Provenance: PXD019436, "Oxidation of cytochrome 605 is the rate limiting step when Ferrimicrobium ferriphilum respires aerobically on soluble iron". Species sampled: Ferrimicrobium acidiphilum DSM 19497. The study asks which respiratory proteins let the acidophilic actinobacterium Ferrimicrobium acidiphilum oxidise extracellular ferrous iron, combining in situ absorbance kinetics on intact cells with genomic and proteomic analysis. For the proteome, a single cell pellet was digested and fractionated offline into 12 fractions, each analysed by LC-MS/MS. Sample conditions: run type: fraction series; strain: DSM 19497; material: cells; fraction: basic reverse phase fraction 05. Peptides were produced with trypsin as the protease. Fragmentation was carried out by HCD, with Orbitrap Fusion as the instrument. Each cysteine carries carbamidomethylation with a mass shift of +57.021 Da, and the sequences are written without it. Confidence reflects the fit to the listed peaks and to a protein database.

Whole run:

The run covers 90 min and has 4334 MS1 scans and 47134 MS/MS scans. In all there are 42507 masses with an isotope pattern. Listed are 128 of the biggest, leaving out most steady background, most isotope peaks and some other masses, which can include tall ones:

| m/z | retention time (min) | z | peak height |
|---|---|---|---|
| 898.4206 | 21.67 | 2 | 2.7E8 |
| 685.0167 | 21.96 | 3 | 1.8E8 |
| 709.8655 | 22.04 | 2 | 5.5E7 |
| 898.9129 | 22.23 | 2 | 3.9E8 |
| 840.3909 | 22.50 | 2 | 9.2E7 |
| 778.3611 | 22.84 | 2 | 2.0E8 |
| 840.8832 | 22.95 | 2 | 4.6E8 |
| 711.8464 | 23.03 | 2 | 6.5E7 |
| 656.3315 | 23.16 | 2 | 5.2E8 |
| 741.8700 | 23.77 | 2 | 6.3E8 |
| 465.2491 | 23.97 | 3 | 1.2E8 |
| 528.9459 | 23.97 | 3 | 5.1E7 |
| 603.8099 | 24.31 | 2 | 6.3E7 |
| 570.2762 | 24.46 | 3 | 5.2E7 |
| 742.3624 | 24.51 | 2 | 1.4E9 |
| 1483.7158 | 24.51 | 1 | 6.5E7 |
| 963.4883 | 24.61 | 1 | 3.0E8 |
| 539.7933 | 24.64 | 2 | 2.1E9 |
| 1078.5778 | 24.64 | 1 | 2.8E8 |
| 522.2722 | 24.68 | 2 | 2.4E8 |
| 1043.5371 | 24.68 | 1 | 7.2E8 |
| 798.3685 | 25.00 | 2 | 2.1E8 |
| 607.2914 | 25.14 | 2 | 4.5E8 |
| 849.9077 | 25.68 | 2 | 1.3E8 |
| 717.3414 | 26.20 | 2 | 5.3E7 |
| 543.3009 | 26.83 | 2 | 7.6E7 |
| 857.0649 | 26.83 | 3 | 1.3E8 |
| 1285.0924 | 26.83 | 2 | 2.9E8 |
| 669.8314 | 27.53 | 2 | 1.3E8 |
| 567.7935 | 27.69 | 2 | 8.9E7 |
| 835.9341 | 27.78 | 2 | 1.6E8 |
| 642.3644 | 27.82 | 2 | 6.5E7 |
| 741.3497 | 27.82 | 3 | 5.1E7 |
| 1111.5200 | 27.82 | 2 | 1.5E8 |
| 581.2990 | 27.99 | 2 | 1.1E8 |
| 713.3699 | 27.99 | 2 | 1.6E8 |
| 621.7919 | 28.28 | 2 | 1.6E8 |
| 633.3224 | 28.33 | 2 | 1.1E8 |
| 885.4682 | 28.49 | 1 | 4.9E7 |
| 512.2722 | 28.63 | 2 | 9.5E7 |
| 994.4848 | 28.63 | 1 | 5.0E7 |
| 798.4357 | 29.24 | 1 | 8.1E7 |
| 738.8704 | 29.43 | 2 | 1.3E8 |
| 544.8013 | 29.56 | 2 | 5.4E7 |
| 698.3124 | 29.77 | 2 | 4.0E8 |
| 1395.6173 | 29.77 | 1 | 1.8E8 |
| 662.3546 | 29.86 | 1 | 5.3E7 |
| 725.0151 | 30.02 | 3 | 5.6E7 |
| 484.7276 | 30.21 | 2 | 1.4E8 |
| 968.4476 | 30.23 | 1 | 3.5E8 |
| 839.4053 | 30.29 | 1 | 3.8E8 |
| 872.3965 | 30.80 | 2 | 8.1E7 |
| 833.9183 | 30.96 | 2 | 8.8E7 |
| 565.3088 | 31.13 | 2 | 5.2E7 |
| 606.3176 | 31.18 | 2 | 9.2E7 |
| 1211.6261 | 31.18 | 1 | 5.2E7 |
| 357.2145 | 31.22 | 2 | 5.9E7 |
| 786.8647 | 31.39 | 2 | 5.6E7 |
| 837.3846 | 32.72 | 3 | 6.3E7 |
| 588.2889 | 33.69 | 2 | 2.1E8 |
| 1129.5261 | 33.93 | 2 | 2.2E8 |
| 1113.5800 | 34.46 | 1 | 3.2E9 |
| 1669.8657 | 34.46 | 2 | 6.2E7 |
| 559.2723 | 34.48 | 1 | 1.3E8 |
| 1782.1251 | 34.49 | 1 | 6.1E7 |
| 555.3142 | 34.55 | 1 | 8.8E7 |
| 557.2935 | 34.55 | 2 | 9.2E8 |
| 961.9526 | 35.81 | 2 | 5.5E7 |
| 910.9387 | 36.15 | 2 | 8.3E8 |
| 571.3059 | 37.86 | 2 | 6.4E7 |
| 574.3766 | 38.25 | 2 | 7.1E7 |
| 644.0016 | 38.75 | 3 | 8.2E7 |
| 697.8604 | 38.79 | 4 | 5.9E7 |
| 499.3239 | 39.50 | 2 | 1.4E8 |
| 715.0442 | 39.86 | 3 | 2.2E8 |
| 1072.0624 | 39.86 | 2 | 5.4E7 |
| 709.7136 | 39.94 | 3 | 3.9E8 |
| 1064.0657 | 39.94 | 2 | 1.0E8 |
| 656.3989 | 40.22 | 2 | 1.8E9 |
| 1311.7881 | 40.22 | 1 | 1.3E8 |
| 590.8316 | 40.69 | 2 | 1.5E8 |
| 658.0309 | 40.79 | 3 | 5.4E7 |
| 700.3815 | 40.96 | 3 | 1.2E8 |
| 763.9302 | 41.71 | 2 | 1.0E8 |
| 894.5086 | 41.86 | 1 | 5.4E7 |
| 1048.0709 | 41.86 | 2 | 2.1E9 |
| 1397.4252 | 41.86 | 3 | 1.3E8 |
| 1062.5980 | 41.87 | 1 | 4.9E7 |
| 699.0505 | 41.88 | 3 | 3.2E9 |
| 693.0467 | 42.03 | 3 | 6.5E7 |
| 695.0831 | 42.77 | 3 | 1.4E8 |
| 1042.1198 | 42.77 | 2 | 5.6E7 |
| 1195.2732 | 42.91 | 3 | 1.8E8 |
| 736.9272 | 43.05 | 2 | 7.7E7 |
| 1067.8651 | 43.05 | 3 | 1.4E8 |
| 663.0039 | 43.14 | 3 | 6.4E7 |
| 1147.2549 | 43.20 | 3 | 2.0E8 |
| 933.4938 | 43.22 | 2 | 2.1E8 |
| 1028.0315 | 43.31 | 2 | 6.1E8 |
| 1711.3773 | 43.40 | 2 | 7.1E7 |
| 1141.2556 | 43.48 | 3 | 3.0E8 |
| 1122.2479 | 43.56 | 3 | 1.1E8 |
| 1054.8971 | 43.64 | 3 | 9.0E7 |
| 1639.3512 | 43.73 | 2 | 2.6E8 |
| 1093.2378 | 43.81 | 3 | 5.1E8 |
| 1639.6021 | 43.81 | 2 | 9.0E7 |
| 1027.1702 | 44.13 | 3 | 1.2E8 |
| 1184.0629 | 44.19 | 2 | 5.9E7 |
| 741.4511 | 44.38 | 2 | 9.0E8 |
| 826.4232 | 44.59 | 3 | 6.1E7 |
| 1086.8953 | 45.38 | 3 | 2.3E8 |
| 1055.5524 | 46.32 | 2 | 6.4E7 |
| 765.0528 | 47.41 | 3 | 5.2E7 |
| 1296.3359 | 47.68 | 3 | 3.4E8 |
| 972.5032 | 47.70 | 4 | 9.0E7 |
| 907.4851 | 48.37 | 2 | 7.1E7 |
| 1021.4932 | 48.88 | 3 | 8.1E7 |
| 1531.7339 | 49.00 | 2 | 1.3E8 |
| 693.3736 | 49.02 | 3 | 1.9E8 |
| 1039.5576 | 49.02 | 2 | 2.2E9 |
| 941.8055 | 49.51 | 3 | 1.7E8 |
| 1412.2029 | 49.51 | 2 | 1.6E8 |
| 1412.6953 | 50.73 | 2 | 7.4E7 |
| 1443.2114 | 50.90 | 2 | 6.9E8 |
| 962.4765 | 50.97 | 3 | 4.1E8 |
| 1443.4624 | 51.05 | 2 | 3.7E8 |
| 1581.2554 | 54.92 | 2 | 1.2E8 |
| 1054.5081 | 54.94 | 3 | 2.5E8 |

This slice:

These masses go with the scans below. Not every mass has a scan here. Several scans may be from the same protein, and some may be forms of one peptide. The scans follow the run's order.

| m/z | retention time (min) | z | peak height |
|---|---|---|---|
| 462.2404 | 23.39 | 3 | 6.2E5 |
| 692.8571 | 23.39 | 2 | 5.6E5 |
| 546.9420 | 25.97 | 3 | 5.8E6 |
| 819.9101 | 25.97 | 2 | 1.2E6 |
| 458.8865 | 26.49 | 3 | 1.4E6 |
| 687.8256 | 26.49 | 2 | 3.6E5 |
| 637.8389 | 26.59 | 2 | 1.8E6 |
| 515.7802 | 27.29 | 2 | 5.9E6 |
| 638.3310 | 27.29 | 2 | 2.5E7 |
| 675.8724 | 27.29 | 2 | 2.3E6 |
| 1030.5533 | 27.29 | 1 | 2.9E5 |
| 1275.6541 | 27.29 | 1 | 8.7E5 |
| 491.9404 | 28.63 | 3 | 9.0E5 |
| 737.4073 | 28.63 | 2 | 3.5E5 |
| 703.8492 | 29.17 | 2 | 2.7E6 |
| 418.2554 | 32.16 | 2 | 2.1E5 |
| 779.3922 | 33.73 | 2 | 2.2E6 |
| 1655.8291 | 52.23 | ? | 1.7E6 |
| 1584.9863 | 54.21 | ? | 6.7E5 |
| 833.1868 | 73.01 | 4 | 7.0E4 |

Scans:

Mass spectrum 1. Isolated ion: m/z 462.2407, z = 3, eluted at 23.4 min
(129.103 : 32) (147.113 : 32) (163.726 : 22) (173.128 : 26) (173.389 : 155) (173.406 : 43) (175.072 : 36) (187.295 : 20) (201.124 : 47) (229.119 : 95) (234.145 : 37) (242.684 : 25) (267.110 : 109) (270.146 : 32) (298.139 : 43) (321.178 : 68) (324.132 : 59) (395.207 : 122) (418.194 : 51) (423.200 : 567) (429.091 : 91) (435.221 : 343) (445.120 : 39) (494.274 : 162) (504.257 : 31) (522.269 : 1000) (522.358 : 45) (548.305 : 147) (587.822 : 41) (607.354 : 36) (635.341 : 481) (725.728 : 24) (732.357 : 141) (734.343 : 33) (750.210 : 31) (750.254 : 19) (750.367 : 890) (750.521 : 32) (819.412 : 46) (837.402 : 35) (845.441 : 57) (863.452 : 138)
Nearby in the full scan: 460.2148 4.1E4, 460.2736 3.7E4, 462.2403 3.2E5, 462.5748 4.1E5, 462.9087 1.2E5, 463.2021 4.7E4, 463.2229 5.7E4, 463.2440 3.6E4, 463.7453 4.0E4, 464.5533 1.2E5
Interpretation: HEGVVIDSINSSK (very strong)
Matched peaks:
- 522.269: b5
- 750.367: b7
- 423.200: b4
- 635.341: b6
- 435.221: y4
- 494.274: a5
- 548.305: y5
- 732.357: b7-H2O
- 863.452: y8
- 395.207: a4
- 267.110: b2
- 229.119: int ID
- 321.178: y3
- 324.132: b3
- 845.441: y8-H2O
- 418.194: y4-NH3
- 201.124: int SI
- 819.412: b8-H2O
- 234.145: y2
- 607.354: a6
- 175.072: int SS
- 837.402: b8
- 147.113: y1
- 129.103: y1-H2O
- 504.257: b5-H2O
- 173.128: int SI-CO

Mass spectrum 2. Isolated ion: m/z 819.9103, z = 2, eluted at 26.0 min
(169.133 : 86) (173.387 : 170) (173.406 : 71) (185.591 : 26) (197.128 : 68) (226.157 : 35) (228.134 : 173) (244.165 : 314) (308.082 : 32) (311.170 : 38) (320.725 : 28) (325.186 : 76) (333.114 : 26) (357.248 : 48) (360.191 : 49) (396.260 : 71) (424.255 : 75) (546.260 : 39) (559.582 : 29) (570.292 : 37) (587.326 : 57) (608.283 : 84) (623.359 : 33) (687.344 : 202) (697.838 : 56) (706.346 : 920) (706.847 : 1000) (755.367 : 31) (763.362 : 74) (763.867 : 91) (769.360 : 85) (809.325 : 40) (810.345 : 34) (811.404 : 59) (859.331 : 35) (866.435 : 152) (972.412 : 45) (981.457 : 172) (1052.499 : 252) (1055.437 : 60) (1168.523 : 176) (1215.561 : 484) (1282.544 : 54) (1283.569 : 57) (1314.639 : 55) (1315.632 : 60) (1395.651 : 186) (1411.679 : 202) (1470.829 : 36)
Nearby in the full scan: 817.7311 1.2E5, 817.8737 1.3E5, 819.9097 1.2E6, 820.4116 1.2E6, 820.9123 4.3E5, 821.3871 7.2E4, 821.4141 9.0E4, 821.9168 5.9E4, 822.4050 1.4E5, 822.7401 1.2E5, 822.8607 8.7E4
Interpretation: INPVYADGADHEIPK (very strong)
Matched peaks:
- 706.847: y13^2+ isotope
- 706.346: y13^2+
- 1215.561: y11
- 244.165: y2
- 1052.499: y10
- 1411.679: y13
- 1395.651: b13
- 228.134: b2
- 981.457: y9
- 866.435: y8
- 763.867: y14^2+ isotope
- 169.133: int PV-CO
- 608.283: y11^2+
- 325.186: b3
- 424.255: b4
- 763.362: y14^2+
- 396.260: a4
- 197.128: int PV
- 1315.632: y12 isotope
- 811.404: precursor-NH3^2+
- 697.838: y13-NH3^2+
- 1314.639: y12
- 360.191: int PVY
- 357.248: y3
- 311.170: int NPV
- 570.292: b5-NH3
- 226.157: y2-H2O
- 755.367: b7-H2O

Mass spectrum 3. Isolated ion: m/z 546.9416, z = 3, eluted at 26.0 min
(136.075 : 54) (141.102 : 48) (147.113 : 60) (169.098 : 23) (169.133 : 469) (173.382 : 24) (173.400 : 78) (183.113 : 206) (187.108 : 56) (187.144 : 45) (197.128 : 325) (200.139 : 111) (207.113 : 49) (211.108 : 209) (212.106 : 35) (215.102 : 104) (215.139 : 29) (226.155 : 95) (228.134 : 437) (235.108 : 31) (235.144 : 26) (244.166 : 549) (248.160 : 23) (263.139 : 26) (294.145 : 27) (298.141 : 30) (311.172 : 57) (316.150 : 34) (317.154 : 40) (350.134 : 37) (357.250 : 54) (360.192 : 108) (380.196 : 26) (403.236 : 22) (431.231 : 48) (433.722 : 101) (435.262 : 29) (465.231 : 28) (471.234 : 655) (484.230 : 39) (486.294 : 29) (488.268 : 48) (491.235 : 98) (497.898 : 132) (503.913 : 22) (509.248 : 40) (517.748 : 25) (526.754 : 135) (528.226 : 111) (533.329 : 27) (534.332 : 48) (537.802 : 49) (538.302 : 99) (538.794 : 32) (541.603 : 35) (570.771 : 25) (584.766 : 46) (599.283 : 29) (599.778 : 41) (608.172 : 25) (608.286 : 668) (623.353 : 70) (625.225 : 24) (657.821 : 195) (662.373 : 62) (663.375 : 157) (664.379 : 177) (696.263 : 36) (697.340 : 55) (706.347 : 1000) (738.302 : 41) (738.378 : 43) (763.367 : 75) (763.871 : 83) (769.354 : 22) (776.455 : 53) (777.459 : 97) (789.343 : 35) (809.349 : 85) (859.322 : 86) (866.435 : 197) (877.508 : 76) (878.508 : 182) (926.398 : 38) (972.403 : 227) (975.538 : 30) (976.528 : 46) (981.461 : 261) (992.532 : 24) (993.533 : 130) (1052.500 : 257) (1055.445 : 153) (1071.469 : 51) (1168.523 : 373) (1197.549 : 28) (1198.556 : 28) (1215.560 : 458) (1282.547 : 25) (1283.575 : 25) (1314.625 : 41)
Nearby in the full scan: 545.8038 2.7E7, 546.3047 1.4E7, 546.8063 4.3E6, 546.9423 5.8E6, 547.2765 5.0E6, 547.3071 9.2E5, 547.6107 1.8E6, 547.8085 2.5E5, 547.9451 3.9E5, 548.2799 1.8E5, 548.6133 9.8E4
The same neutral mass as scan 2, at another charge and at about the same time. The peaks in common include scan 2's y8, y9, y10, y11, y11^2+, y12, y13^2+ and y14^2+.
Interpretation: INPVYADGADHEIPK (very strong)
Matched peaks:
- 706.347: y13^2+
- 608.286: y11^2+
- 471.234: y13^3+
- 244.166: y2
- 169.133: int PV-CO
- 1215.560: y11
- 228.134: b2
- 197.128: int PV
- 981.461: y9
- 1052.500: y10
- 211.108: b2-NH3
- 866.435: y8
- 657.821: y12^2+
- 526.754: y10^2+
- 200.139: a2
- 360.192: int PVY
- 433.722: y8^2+
- 491.235: y9^2+
- 226.155: y2-H2O
- 763.871: y14^2+ isotope
- 763.367: y14^2+
- 623.353: y5
- 147.113: y1
- 311.172: int NPV
- 697.340: y13-H2O^2+
- 136.075: Y immonium
- 357.250: y3
- 207.113: int YA-CO
- 431.231: int PVYA
- 738.378: y6
- 1314.625: y12
- 599.778: y11-NH3^2+
- 509.248: y14^3+
- 350.134: int YAD
- 235.108: int YA
- 599.283: y11-H2O^2+
- 486.294: y4
- 1198.556: y11-H2O isotope
- 1197.549: y11-H2O
- 380.196: int HEI
- 263.139: int VY
- 235.144: int VY-CO
- 517.748: y10-H2O^2+

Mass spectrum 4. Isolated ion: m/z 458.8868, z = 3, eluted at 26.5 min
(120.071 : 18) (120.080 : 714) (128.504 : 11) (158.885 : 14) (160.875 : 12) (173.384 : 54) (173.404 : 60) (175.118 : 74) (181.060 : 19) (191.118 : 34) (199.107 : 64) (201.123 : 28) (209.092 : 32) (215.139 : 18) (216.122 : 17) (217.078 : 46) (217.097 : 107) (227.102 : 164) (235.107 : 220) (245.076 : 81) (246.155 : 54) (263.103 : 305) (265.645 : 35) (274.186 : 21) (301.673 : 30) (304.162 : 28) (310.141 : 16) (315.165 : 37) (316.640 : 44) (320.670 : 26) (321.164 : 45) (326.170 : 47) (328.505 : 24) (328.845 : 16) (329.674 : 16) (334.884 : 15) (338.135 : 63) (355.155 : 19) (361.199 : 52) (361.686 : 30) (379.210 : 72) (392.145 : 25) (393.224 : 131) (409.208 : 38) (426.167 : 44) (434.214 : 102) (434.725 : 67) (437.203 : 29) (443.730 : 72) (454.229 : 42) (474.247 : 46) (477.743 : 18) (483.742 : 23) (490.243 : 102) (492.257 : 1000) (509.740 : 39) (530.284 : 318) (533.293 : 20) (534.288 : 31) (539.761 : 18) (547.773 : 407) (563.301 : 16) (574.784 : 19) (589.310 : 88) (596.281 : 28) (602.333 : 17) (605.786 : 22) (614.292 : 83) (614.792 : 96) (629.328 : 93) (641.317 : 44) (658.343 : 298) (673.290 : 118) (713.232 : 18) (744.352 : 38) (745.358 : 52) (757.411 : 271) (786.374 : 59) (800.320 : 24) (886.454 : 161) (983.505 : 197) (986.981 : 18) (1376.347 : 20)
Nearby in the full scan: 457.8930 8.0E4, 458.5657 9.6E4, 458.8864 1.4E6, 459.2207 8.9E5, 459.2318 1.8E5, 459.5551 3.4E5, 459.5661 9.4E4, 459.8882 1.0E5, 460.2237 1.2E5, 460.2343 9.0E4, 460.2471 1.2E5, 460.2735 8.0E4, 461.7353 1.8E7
Interpretation: FDEPEVQHFAR (very strong)
Matched peaks:
- 492.257: y8^2+
- 120.080: F immonium
- 547.773: y9-H2O^2+
- 530.284: y4
- 263.103: b2
- 658.343: y5
- 757.411: y6
- 235.107: a2
- 983.505: y8
- 227.102: int EP
- 886.454: y7
- 393.224: y3
- 614.792: y10^2+ isotope
- 614.292: y10^2+
- 245.076: int DE
- 175.118: y1
- 379.210: y6^2+
- 443.730: y7^2+
- 434.725: y7-H2O^2+
- 199.107: int EP-CO
- 246.155: y2
- 326.170: int PEV
- 321.164: y5-NH3^2+
- 641.317: y5-NH3
- 454.229: int PEVQ
- 265.645: y4^2+
- 209.092: int EP-H2O
- 392.145: b3
- 328.505: y8^3+
- 483.742: y8-NH3^2+
- 329.674: y5^2+
Likely co-fragmented peptide: YRNPVDPLDER (3+), giving y2 304.162, b3 434.214, y5 629.328, y6 744.352, b6 745.358

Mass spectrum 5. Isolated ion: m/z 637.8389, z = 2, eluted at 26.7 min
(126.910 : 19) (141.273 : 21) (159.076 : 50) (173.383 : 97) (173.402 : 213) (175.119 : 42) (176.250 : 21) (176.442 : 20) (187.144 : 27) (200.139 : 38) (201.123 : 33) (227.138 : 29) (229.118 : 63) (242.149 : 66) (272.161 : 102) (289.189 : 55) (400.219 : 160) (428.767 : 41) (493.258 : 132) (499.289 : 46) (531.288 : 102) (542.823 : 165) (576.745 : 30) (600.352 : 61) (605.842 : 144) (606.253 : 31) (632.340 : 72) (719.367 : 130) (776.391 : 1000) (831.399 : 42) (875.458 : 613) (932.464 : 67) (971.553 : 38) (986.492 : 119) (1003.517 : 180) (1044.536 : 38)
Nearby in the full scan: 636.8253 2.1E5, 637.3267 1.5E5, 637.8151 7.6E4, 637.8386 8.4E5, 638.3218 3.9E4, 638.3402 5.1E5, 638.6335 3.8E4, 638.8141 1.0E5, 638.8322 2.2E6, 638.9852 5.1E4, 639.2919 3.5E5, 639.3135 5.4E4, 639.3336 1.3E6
Interpretation: TGLQVGSTGALDR (very strong)
Matched peaks:
- 776.391: y8
- 875.458: y9
- 1003.517: y10
- 400.219: b4
- 493.258: y10-H2O^2+
- 719.367: y7
- 986.492: y10-NH3
- 531.288: y5
- 272.161: b3
- 632.340: y6
- 242.149: int LQ
- 229.118: int LD
- 159.076: b2
- 499.289: b5
- 175.119: y1
- 201.123: int LD-CO

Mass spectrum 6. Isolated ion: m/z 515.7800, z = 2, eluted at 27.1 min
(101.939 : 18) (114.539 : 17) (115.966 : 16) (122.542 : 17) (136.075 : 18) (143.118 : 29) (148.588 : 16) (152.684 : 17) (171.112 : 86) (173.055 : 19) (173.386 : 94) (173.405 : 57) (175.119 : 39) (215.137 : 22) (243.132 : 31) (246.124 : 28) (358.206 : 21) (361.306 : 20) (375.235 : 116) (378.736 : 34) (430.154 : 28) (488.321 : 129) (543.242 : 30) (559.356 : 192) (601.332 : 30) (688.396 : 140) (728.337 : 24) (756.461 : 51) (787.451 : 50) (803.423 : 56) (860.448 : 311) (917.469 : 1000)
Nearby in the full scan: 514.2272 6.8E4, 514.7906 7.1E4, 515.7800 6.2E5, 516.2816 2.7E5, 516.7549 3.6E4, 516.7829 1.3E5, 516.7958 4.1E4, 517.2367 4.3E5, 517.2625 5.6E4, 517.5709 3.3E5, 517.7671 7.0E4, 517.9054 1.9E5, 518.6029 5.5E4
Interpretation: IGGDEAISLR (very strong)
Matched peaks:
- 917.469: y9
- 860.448: y8
- 559.356: y5
- 688.396: y6
- 488.321: y4
- 375.235: y3
- 171.112: b2
- 803.423: y7
- 175.119: y1
- 543.242: b6
- 143.118: a2
- 358.206: y3-NH3
- 173.055: int GD

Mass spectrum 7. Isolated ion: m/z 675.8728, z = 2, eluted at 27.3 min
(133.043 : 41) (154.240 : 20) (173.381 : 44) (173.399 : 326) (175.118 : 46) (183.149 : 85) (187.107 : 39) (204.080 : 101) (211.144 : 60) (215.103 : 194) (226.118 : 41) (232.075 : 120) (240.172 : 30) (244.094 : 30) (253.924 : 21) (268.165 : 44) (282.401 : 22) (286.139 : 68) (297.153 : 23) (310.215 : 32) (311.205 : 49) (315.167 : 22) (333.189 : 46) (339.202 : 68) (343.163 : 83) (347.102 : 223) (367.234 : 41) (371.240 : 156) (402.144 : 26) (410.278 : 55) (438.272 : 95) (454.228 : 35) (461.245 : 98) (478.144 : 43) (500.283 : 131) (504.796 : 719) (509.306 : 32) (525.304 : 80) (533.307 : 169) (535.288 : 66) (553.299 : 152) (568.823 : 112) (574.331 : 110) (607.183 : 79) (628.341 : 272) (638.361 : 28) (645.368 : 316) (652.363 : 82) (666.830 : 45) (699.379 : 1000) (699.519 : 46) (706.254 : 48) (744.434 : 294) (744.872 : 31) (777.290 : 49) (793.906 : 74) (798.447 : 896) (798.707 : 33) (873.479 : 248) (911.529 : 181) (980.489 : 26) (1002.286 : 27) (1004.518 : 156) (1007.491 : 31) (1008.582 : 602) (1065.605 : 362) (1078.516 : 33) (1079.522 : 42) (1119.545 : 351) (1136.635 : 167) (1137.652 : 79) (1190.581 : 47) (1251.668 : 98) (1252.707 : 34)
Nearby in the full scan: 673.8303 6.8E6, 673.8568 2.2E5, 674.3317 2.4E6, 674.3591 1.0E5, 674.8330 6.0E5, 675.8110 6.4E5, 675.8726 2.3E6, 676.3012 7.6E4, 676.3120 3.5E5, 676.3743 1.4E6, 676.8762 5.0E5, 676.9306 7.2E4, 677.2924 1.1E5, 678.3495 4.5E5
Interpretation: VDAGPIVAQEPVR (very strong)
Matched peaks:
- 699.379: y6
- 798.447: y7
- 504.796: y9^2+
- 1008.582: y9
- 1065.605: y10
- 628.341: y5
- 215.103: b2
- 911.529: y8
- 533.307: y10^2+
- 1136.635: y11
- 371.240: y3
- 553.299: b6
- 500.283: y4
- 568.823: y11^2+
- 1251.668: y12
- 183.149: int PI-CO
- 343.163: b4
- 652.363: b7
- 525.304: a6
- 339.202: int AGPI
- 286.139: b3
- 535.288: b6-H2O
- 211.144: int PI
- 175.118: y1
- 268.165: int GPI
- 226.118: int AGP
- 367.234: int GPIV
- 187.107: a2
- 454.228: int QEPV
- 310.215: int PIV
- 509.306: int PIVAQ
- 244.094: int DAG
- 315.167: a4

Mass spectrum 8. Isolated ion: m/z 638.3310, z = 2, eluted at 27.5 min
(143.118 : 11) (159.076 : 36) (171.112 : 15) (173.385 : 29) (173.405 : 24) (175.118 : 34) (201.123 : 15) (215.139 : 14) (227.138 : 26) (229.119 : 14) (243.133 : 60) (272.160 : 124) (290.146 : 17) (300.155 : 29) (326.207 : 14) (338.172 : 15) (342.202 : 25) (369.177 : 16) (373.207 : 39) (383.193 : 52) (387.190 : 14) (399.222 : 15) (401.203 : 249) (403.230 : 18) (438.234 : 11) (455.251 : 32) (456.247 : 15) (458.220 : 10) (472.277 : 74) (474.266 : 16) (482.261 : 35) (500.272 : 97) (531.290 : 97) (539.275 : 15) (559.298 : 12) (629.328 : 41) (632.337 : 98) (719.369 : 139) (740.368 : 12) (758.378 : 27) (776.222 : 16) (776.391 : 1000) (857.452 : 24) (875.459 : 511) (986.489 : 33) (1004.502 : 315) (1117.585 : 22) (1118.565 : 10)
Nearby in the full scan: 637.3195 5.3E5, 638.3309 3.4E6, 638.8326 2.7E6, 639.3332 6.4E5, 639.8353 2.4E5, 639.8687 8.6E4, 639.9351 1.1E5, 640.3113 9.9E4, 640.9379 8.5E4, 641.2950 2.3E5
Against scan 5, this peptide measures about 0.98 Da heavier. Recurring here: that scan's b2, b3, y1, y5, y6, y7, y8 and y9. Shifted by that mass: scan 5's b4 to 401.203, b5 to 500.272, y10 to 1004.502.
Interpretation: TGLQ[Deamidated]VGSTGALDR (very strong)
Matched peaks:
- 776.391: y8
- 875.459: y9
- 1004.502: y10
- 401.203: b4
- 719.369: y7
- 272.160: b3
- 632.337: y6
- 500.272: b5
- 531.290: y5
- 472.277: a5
- 243.133: int LQ[Deamidated]
- 383.193: b4-H2O
- 629.328: precursor-H2O^2+
- 373.207: a4
- 159.076: b2
- 482.261: b5-H2O
- 175.118: y1
- 986.489: y10-H2O
- 300.155: int GLQ[Deamidated]
- 758.378: y8-H2O
- 342.202: int LQ[Deamidated]V
- 857.452: y9-H2O
- 1117.585: y11
- 403.230: y3
- 290.146: y2
- 474.266: y4
- 399.222: int GLQ[Deamidated]V
- 201.123: int Q[Deamidated]V-CO
- 171.112: int GL
- 229.119: int Q[Deamidated]V
- 215.139: int LQ[Deamidated]-CO
- 559.298: y11^2+
- 438.234: y9^2+
- 143.118: int GL-CO

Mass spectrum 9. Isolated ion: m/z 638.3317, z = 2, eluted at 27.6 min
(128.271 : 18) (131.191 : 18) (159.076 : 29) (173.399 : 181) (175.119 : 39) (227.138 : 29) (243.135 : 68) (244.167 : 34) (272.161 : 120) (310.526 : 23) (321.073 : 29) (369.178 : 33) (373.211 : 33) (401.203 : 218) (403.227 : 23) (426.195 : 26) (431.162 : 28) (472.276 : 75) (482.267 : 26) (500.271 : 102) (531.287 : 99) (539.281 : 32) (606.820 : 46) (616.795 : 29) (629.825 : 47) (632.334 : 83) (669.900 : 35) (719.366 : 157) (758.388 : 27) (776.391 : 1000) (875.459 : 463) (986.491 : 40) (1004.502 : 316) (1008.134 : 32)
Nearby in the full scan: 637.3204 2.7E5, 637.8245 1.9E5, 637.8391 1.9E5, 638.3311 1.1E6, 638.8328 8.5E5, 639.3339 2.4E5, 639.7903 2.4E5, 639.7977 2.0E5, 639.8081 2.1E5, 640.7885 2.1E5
Same precursor as scan 8 and at about the same time. The peaks in common include scan 8's y1, y3, y5, y6, y7, y8, y9 and y10.
Interpretation: TGLQ[Deamidated]VGSTGALDR (very strong)
Matched peaks:
- 776.391: y8
- 875.459: y9
- 1004.502: y10
- 401.203: b4
- 719.366: y7
- 272.161: b3
- 500.271: b5
- 531.287: y5
- 632.334: y6
- 472.276: a5
- 243.135: int LQ[Deamidated]
- 629.825: precursor-NH3^2+
- 986.491: y10-H2O
- 175.119: y1
- 244.167: a3
- 373.211: a4
- 539.281: b6-H2O
- 159.076: b2
- 482.267: b5-H2O
- 403.227: y3

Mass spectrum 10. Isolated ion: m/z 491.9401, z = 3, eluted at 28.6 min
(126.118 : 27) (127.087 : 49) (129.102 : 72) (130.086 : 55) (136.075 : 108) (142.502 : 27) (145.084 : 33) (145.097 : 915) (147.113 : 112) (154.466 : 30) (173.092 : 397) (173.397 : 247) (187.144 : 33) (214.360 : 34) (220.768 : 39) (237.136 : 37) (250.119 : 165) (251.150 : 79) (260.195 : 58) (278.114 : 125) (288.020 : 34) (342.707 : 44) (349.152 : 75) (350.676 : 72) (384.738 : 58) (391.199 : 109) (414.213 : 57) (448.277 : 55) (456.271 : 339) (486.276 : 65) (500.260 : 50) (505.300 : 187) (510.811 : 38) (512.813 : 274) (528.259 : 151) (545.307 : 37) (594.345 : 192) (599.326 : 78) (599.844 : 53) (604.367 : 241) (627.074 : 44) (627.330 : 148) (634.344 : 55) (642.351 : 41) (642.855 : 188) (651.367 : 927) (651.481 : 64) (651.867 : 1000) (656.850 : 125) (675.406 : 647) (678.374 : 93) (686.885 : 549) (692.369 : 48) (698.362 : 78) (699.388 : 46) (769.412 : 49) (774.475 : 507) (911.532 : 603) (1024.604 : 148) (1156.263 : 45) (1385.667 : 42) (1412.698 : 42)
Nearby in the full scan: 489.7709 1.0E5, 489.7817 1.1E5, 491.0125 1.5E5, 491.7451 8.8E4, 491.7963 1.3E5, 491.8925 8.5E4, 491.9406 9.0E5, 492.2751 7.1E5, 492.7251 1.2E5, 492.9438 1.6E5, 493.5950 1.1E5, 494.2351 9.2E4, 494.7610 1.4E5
Interpretation: TANYLHVAVGSTIK (very strong)
Matched peaks:
- 651.867: y12^2+ isotope
- 651.367: y12^2+
- 145.097: a2
- 675.406: y7
- 911.532: y9
- 686.885: y13^2+
- 774.475: y8
- 173.092: b2
- 456.271: y9^2+
- 512.813: y10^2+
- 604.367: y6
- 594.345: y11^2+
- 642.855: y12-NH3^2+
- 505.300: y5
- 250.119: int NY-CO
- 528.259: int NYLH
- 278.114: int NY
- 147.113: y1
- 391.199: int NYL
- 136.075: Y immonium
- 678.374: y13-NH3^2+
- 251.150: int LH
- 349.152: int ANY
- 129.102: y1-H2O
- 350.676: b6^2+
- 260.195: y2
- 414.213: int YLH
- 130.086: y1-NH3
- 448.277: y4
- 237.136: int HV

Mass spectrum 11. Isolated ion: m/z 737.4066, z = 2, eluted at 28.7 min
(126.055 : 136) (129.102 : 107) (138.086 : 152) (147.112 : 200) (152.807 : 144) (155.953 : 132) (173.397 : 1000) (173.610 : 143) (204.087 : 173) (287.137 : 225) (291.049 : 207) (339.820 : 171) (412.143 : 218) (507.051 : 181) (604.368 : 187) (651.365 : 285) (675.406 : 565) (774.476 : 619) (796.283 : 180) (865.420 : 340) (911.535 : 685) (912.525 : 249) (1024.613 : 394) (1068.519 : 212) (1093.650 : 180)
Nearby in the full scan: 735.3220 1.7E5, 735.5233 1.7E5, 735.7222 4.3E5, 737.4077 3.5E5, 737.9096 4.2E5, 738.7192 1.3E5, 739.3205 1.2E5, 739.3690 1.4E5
Same neutral mass as scan 10, at another charge and at about the same time. Recurring here: that scan's y1, y6, y7, y8, y9 and y12^2+.
Interpretation: TANYLHVAVGSTIK (very strong)
Matched peaks:
- 911.535: y9
- 774.476: y8
- 675.406: y7
- 1024.613: y10
- 651.365: y12^2+
- 287.137: b3
- 147.112: y1
- 604.368: y6
- 129.102: y1-H2O

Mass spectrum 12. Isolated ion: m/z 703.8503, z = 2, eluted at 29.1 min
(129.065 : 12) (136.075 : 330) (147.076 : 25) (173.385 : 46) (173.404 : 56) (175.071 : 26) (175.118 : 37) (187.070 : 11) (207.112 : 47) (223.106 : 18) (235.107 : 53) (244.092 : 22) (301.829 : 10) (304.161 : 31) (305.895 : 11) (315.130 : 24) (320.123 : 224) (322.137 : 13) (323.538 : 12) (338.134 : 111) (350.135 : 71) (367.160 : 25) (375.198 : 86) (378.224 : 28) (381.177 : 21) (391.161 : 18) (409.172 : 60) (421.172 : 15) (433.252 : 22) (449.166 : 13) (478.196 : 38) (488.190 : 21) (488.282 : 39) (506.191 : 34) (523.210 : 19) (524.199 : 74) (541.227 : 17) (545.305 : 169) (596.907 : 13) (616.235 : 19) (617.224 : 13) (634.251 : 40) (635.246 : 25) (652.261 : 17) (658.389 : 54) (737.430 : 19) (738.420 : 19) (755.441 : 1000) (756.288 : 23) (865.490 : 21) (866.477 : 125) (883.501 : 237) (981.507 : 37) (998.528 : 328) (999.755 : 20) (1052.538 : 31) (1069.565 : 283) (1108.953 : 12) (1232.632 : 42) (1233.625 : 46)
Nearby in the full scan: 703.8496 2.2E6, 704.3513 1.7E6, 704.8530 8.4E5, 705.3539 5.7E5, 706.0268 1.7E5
Interpretation: SSYADQPLGLAER (very strong)
Matched peaks:
- 755.441: y7
- 136.075: Y immonium
- 998.528: y9
- 1069.565: y10
- 883.501: y8
- 320.123: b3-H2O
- 545.305: y5
- 866.477: y8-NH3
- 338.134: b3
- 375.198: y3
- 524.199: b5
- 350.135: int YAD
- 409.172: b4
- 658.389: y6
- 235.107: int YA
- 207.112: int YA-CO
- 1233.625: y11 isotope
- 1232.632: y11
- 634.251: b6-H2O
- 488.282: y4
- 478.196: int YADQ
- 175.118: y1
- 981.507: y9-NH3
- 506.191: b5-H2O
- 304.161: y2
- 1052.538: y10-NH3
- 378.224: y7^2+
- 175.071: b2
- 147.076: a2
- 315.130: int ADQ
- 244.092: int DQ
- 433.252: y8-H2O^2+
- 381.177: a4
- 865.490: y8-H2O
- 738.420: y7-NH3
- 737.430: y7-H2O
- 391.161: b4-H2O
- 652.261: b6
- 322.137: int SYA
- 187.070: int AD

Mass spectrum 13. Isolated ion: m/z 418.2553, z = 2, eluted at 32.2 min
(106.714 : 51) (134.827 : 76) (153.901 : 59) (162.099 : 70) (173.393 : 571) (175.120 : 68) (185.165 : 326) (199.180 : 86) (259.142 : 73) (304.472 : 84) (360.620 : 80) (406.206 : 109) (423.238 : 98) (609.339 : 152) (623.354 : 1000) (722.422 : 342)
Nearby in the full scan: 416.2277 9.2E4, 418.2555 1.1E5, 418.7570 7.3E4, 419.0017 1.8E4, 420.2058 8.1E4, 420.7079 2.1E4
Interpretation: IVSLFTR (very strong)
Matched peaks:
- 623.354: y5
- 722.422: y6
- 185.165: a2
- 406.206: y3-NH3
- 423.238: y3
- 259.142: y2-NH3
- 175.120: y1

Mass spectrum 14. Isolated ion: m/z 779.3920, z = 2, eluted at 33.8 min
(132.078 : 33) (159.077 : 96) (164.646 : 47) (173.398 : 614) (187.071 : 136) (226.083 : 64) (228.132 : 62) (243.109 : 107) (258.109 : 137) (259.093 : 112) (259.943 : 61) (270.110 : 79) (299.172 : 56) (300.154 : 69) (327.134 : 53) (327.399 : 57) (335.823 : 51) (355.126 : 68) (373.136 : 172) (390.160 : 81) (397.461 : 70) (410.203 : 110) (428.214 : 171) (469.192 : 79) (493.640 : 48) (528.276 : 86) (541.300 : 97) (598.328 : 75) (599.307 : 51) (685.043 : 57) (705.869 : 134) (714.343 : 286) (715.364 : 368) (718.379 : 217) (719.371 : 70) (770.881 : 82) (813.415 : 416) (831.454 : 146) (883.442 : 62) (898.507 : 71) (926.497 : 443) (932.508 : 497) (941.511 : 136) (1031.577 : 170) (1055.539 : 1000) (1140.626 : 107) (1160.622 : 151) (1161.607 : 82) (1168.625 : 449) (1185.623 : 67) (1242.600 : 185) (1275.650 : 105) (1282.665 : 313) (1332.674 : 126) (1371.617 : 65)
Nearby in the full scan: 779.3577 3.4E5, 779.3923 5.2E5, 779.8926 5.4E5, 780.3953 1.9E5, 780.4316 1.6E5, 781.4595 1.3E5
Interpretation: AGPGDEVTLSVELDR (very strong)
Matched peaks:
- 932.508: y8
- 715.364: y13^2+
- 718.379: y6
- 1031.577: y9
- 1160.622: y10
- 831.454: y7
- 1332.674: y12
- 1275.650: y11
- 770.881: precursor-NH3^2+
- 270.110: int PGD
- 327.134: int GPGD

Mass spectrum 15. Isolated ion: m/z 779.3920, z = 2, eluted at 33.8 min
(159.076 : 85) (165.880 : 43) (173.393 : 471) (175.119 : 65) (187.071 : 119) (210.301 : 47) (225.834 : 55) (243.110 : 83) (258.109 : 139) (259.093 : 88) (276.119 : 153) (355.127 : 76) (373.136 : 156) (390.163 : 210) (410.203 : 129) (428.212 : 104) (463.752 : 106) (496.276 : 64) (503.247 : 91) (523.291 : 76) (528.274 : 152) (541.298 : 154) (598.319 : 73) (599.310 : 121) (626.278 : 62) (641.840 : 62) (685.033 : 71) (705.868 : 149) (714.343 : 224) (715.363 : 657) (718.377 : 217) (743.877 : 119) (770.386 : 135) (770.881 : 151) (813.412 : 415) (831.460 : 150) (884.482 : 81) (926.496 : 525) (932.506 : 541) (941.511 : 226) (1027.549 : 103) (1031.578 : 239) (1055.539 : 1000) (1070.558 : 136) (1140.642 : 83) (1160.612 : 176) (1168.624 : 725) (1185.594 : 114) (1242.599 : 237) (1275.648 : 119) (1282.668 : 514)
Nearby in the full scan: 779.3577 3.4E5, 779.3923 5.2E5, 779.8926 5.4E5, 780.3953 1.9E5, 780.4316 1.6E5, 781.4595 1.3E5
The same precursor as scan 14 and at about the same time. Shared peaks include that scan's y6, y7, y8, y9, y10, y11 and y13^2+.
Interpretation: AGPGDEVTLSVELDR (very strong)
Matched peaks:
- 715.363: y13^2+
- 932.506: y8
- 1031.578: y9
- 718.377: y6
- 1160.612: y10
- 770.881: precursor-NH3^2+
- 831.460: y7
- 770.386: precursor-H2O^2+
- 1275.648: y11
- 743.877: y14^2+
- 175.119: y1
- 626.278: b7

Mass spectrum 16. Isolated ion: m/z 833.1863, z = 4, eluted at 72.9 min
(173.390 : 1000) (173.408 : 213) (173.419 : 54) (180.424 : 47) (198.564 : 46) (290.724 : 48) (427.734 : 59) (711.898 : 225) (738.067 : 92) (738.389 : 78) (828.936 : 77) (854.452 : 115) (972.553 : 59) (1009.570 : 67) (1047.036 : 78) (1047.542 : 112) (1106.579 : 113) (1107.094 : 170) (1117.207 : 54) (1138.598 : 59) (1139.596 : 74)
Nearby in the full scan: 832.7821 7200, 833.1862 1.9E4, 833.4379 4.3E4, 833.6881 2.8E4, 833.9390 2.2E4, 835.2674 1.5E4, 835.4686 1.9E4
Interpretation: no peptide assigned

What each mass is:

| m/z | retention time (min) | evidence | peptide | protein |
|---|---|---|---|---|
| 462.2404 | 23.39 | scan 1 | HEGVVIDSINSSK | FtsX-like permease family protein (A0A0D8FUV1) |
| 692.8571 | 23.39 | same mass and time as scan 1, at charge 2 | HEGVVIDSINSSK | FtsX-like permease family protein (A0A0D8FUV1) |
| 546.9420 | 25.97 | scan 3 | INPVYADGADHEIPK | gadB |
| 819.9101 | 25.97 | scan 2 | INPVYADGADHEIPK | gadB |
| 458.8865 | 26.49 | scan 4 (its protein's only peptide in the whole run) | FDEPEVQHFAR | smc4 (rests on one peptide) |
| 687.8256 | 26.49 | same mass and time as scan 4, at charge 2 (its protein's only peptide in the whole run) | FDEPEVQHFAR | smc4 (rests on one peptide) |
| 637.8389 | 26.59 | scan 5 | TGLQVGSTGALDR | FtsX-like permease family protein (A0A0D8FUV1) |
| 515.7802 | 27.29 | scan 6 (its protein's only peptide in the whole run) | IGGDEAISLR | DinB superfamily protein (A0A0D8FW37) (rests on one peptide) |
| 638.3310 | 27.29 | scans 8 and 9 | TGLQ[Deamidated]VGSTGALDR | FtsX-like permease family protein (A0A0D8FUV1) |
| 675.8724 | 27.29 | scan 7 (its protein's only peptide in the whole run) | VDAGPIVAQEPVR | purN (rests on one peptide) |
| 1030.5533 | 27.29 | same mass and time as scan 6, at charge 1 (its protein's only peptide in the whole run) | IGGDEAISLR | DinB superfamily protein (A0A0D8FW37) (rests on one peptide) |
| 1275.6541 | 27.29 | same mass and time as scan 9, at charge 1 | TGLQ[Deamidated]VGSTGALDR | FtsX-like permease family protein (A0A0D8FUV1) |
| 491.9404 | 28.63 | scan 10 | TANYLHVAVGSTIK | FtsX-like permease family protein (A0A0D8FUV1) |
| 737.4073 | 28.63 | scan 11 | TANYLHVAVGSTIK | FtsX-like permease family protein (A0A0D8FUV1) |
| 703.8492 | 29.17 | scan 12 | SSYADQPLGLAER | FtsX-like permease family protein (A0A0D8FUV1) |
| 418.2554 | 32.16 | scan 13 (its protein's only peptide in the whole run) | IVSLFTR | recO (rests on one peptide) |
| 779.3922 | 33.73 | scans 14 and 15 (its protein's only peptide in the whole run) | AGPGDEVTLSVELDR | folP2 (rests on one peptide) |
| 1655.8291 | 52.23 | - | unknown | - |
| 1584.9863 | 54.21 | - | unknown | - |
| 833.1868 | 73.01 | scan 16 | unknown | - |

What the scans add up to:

- Scans 1, 5, 8, 9, 10, 11 and 12: 4 peptides of FtsX-like permease family protein (FEAC_14960, A0A0D8FUV1). These scans cover residues 61-73, 150-163, 879-891 and 895-907 of its 1043 residues.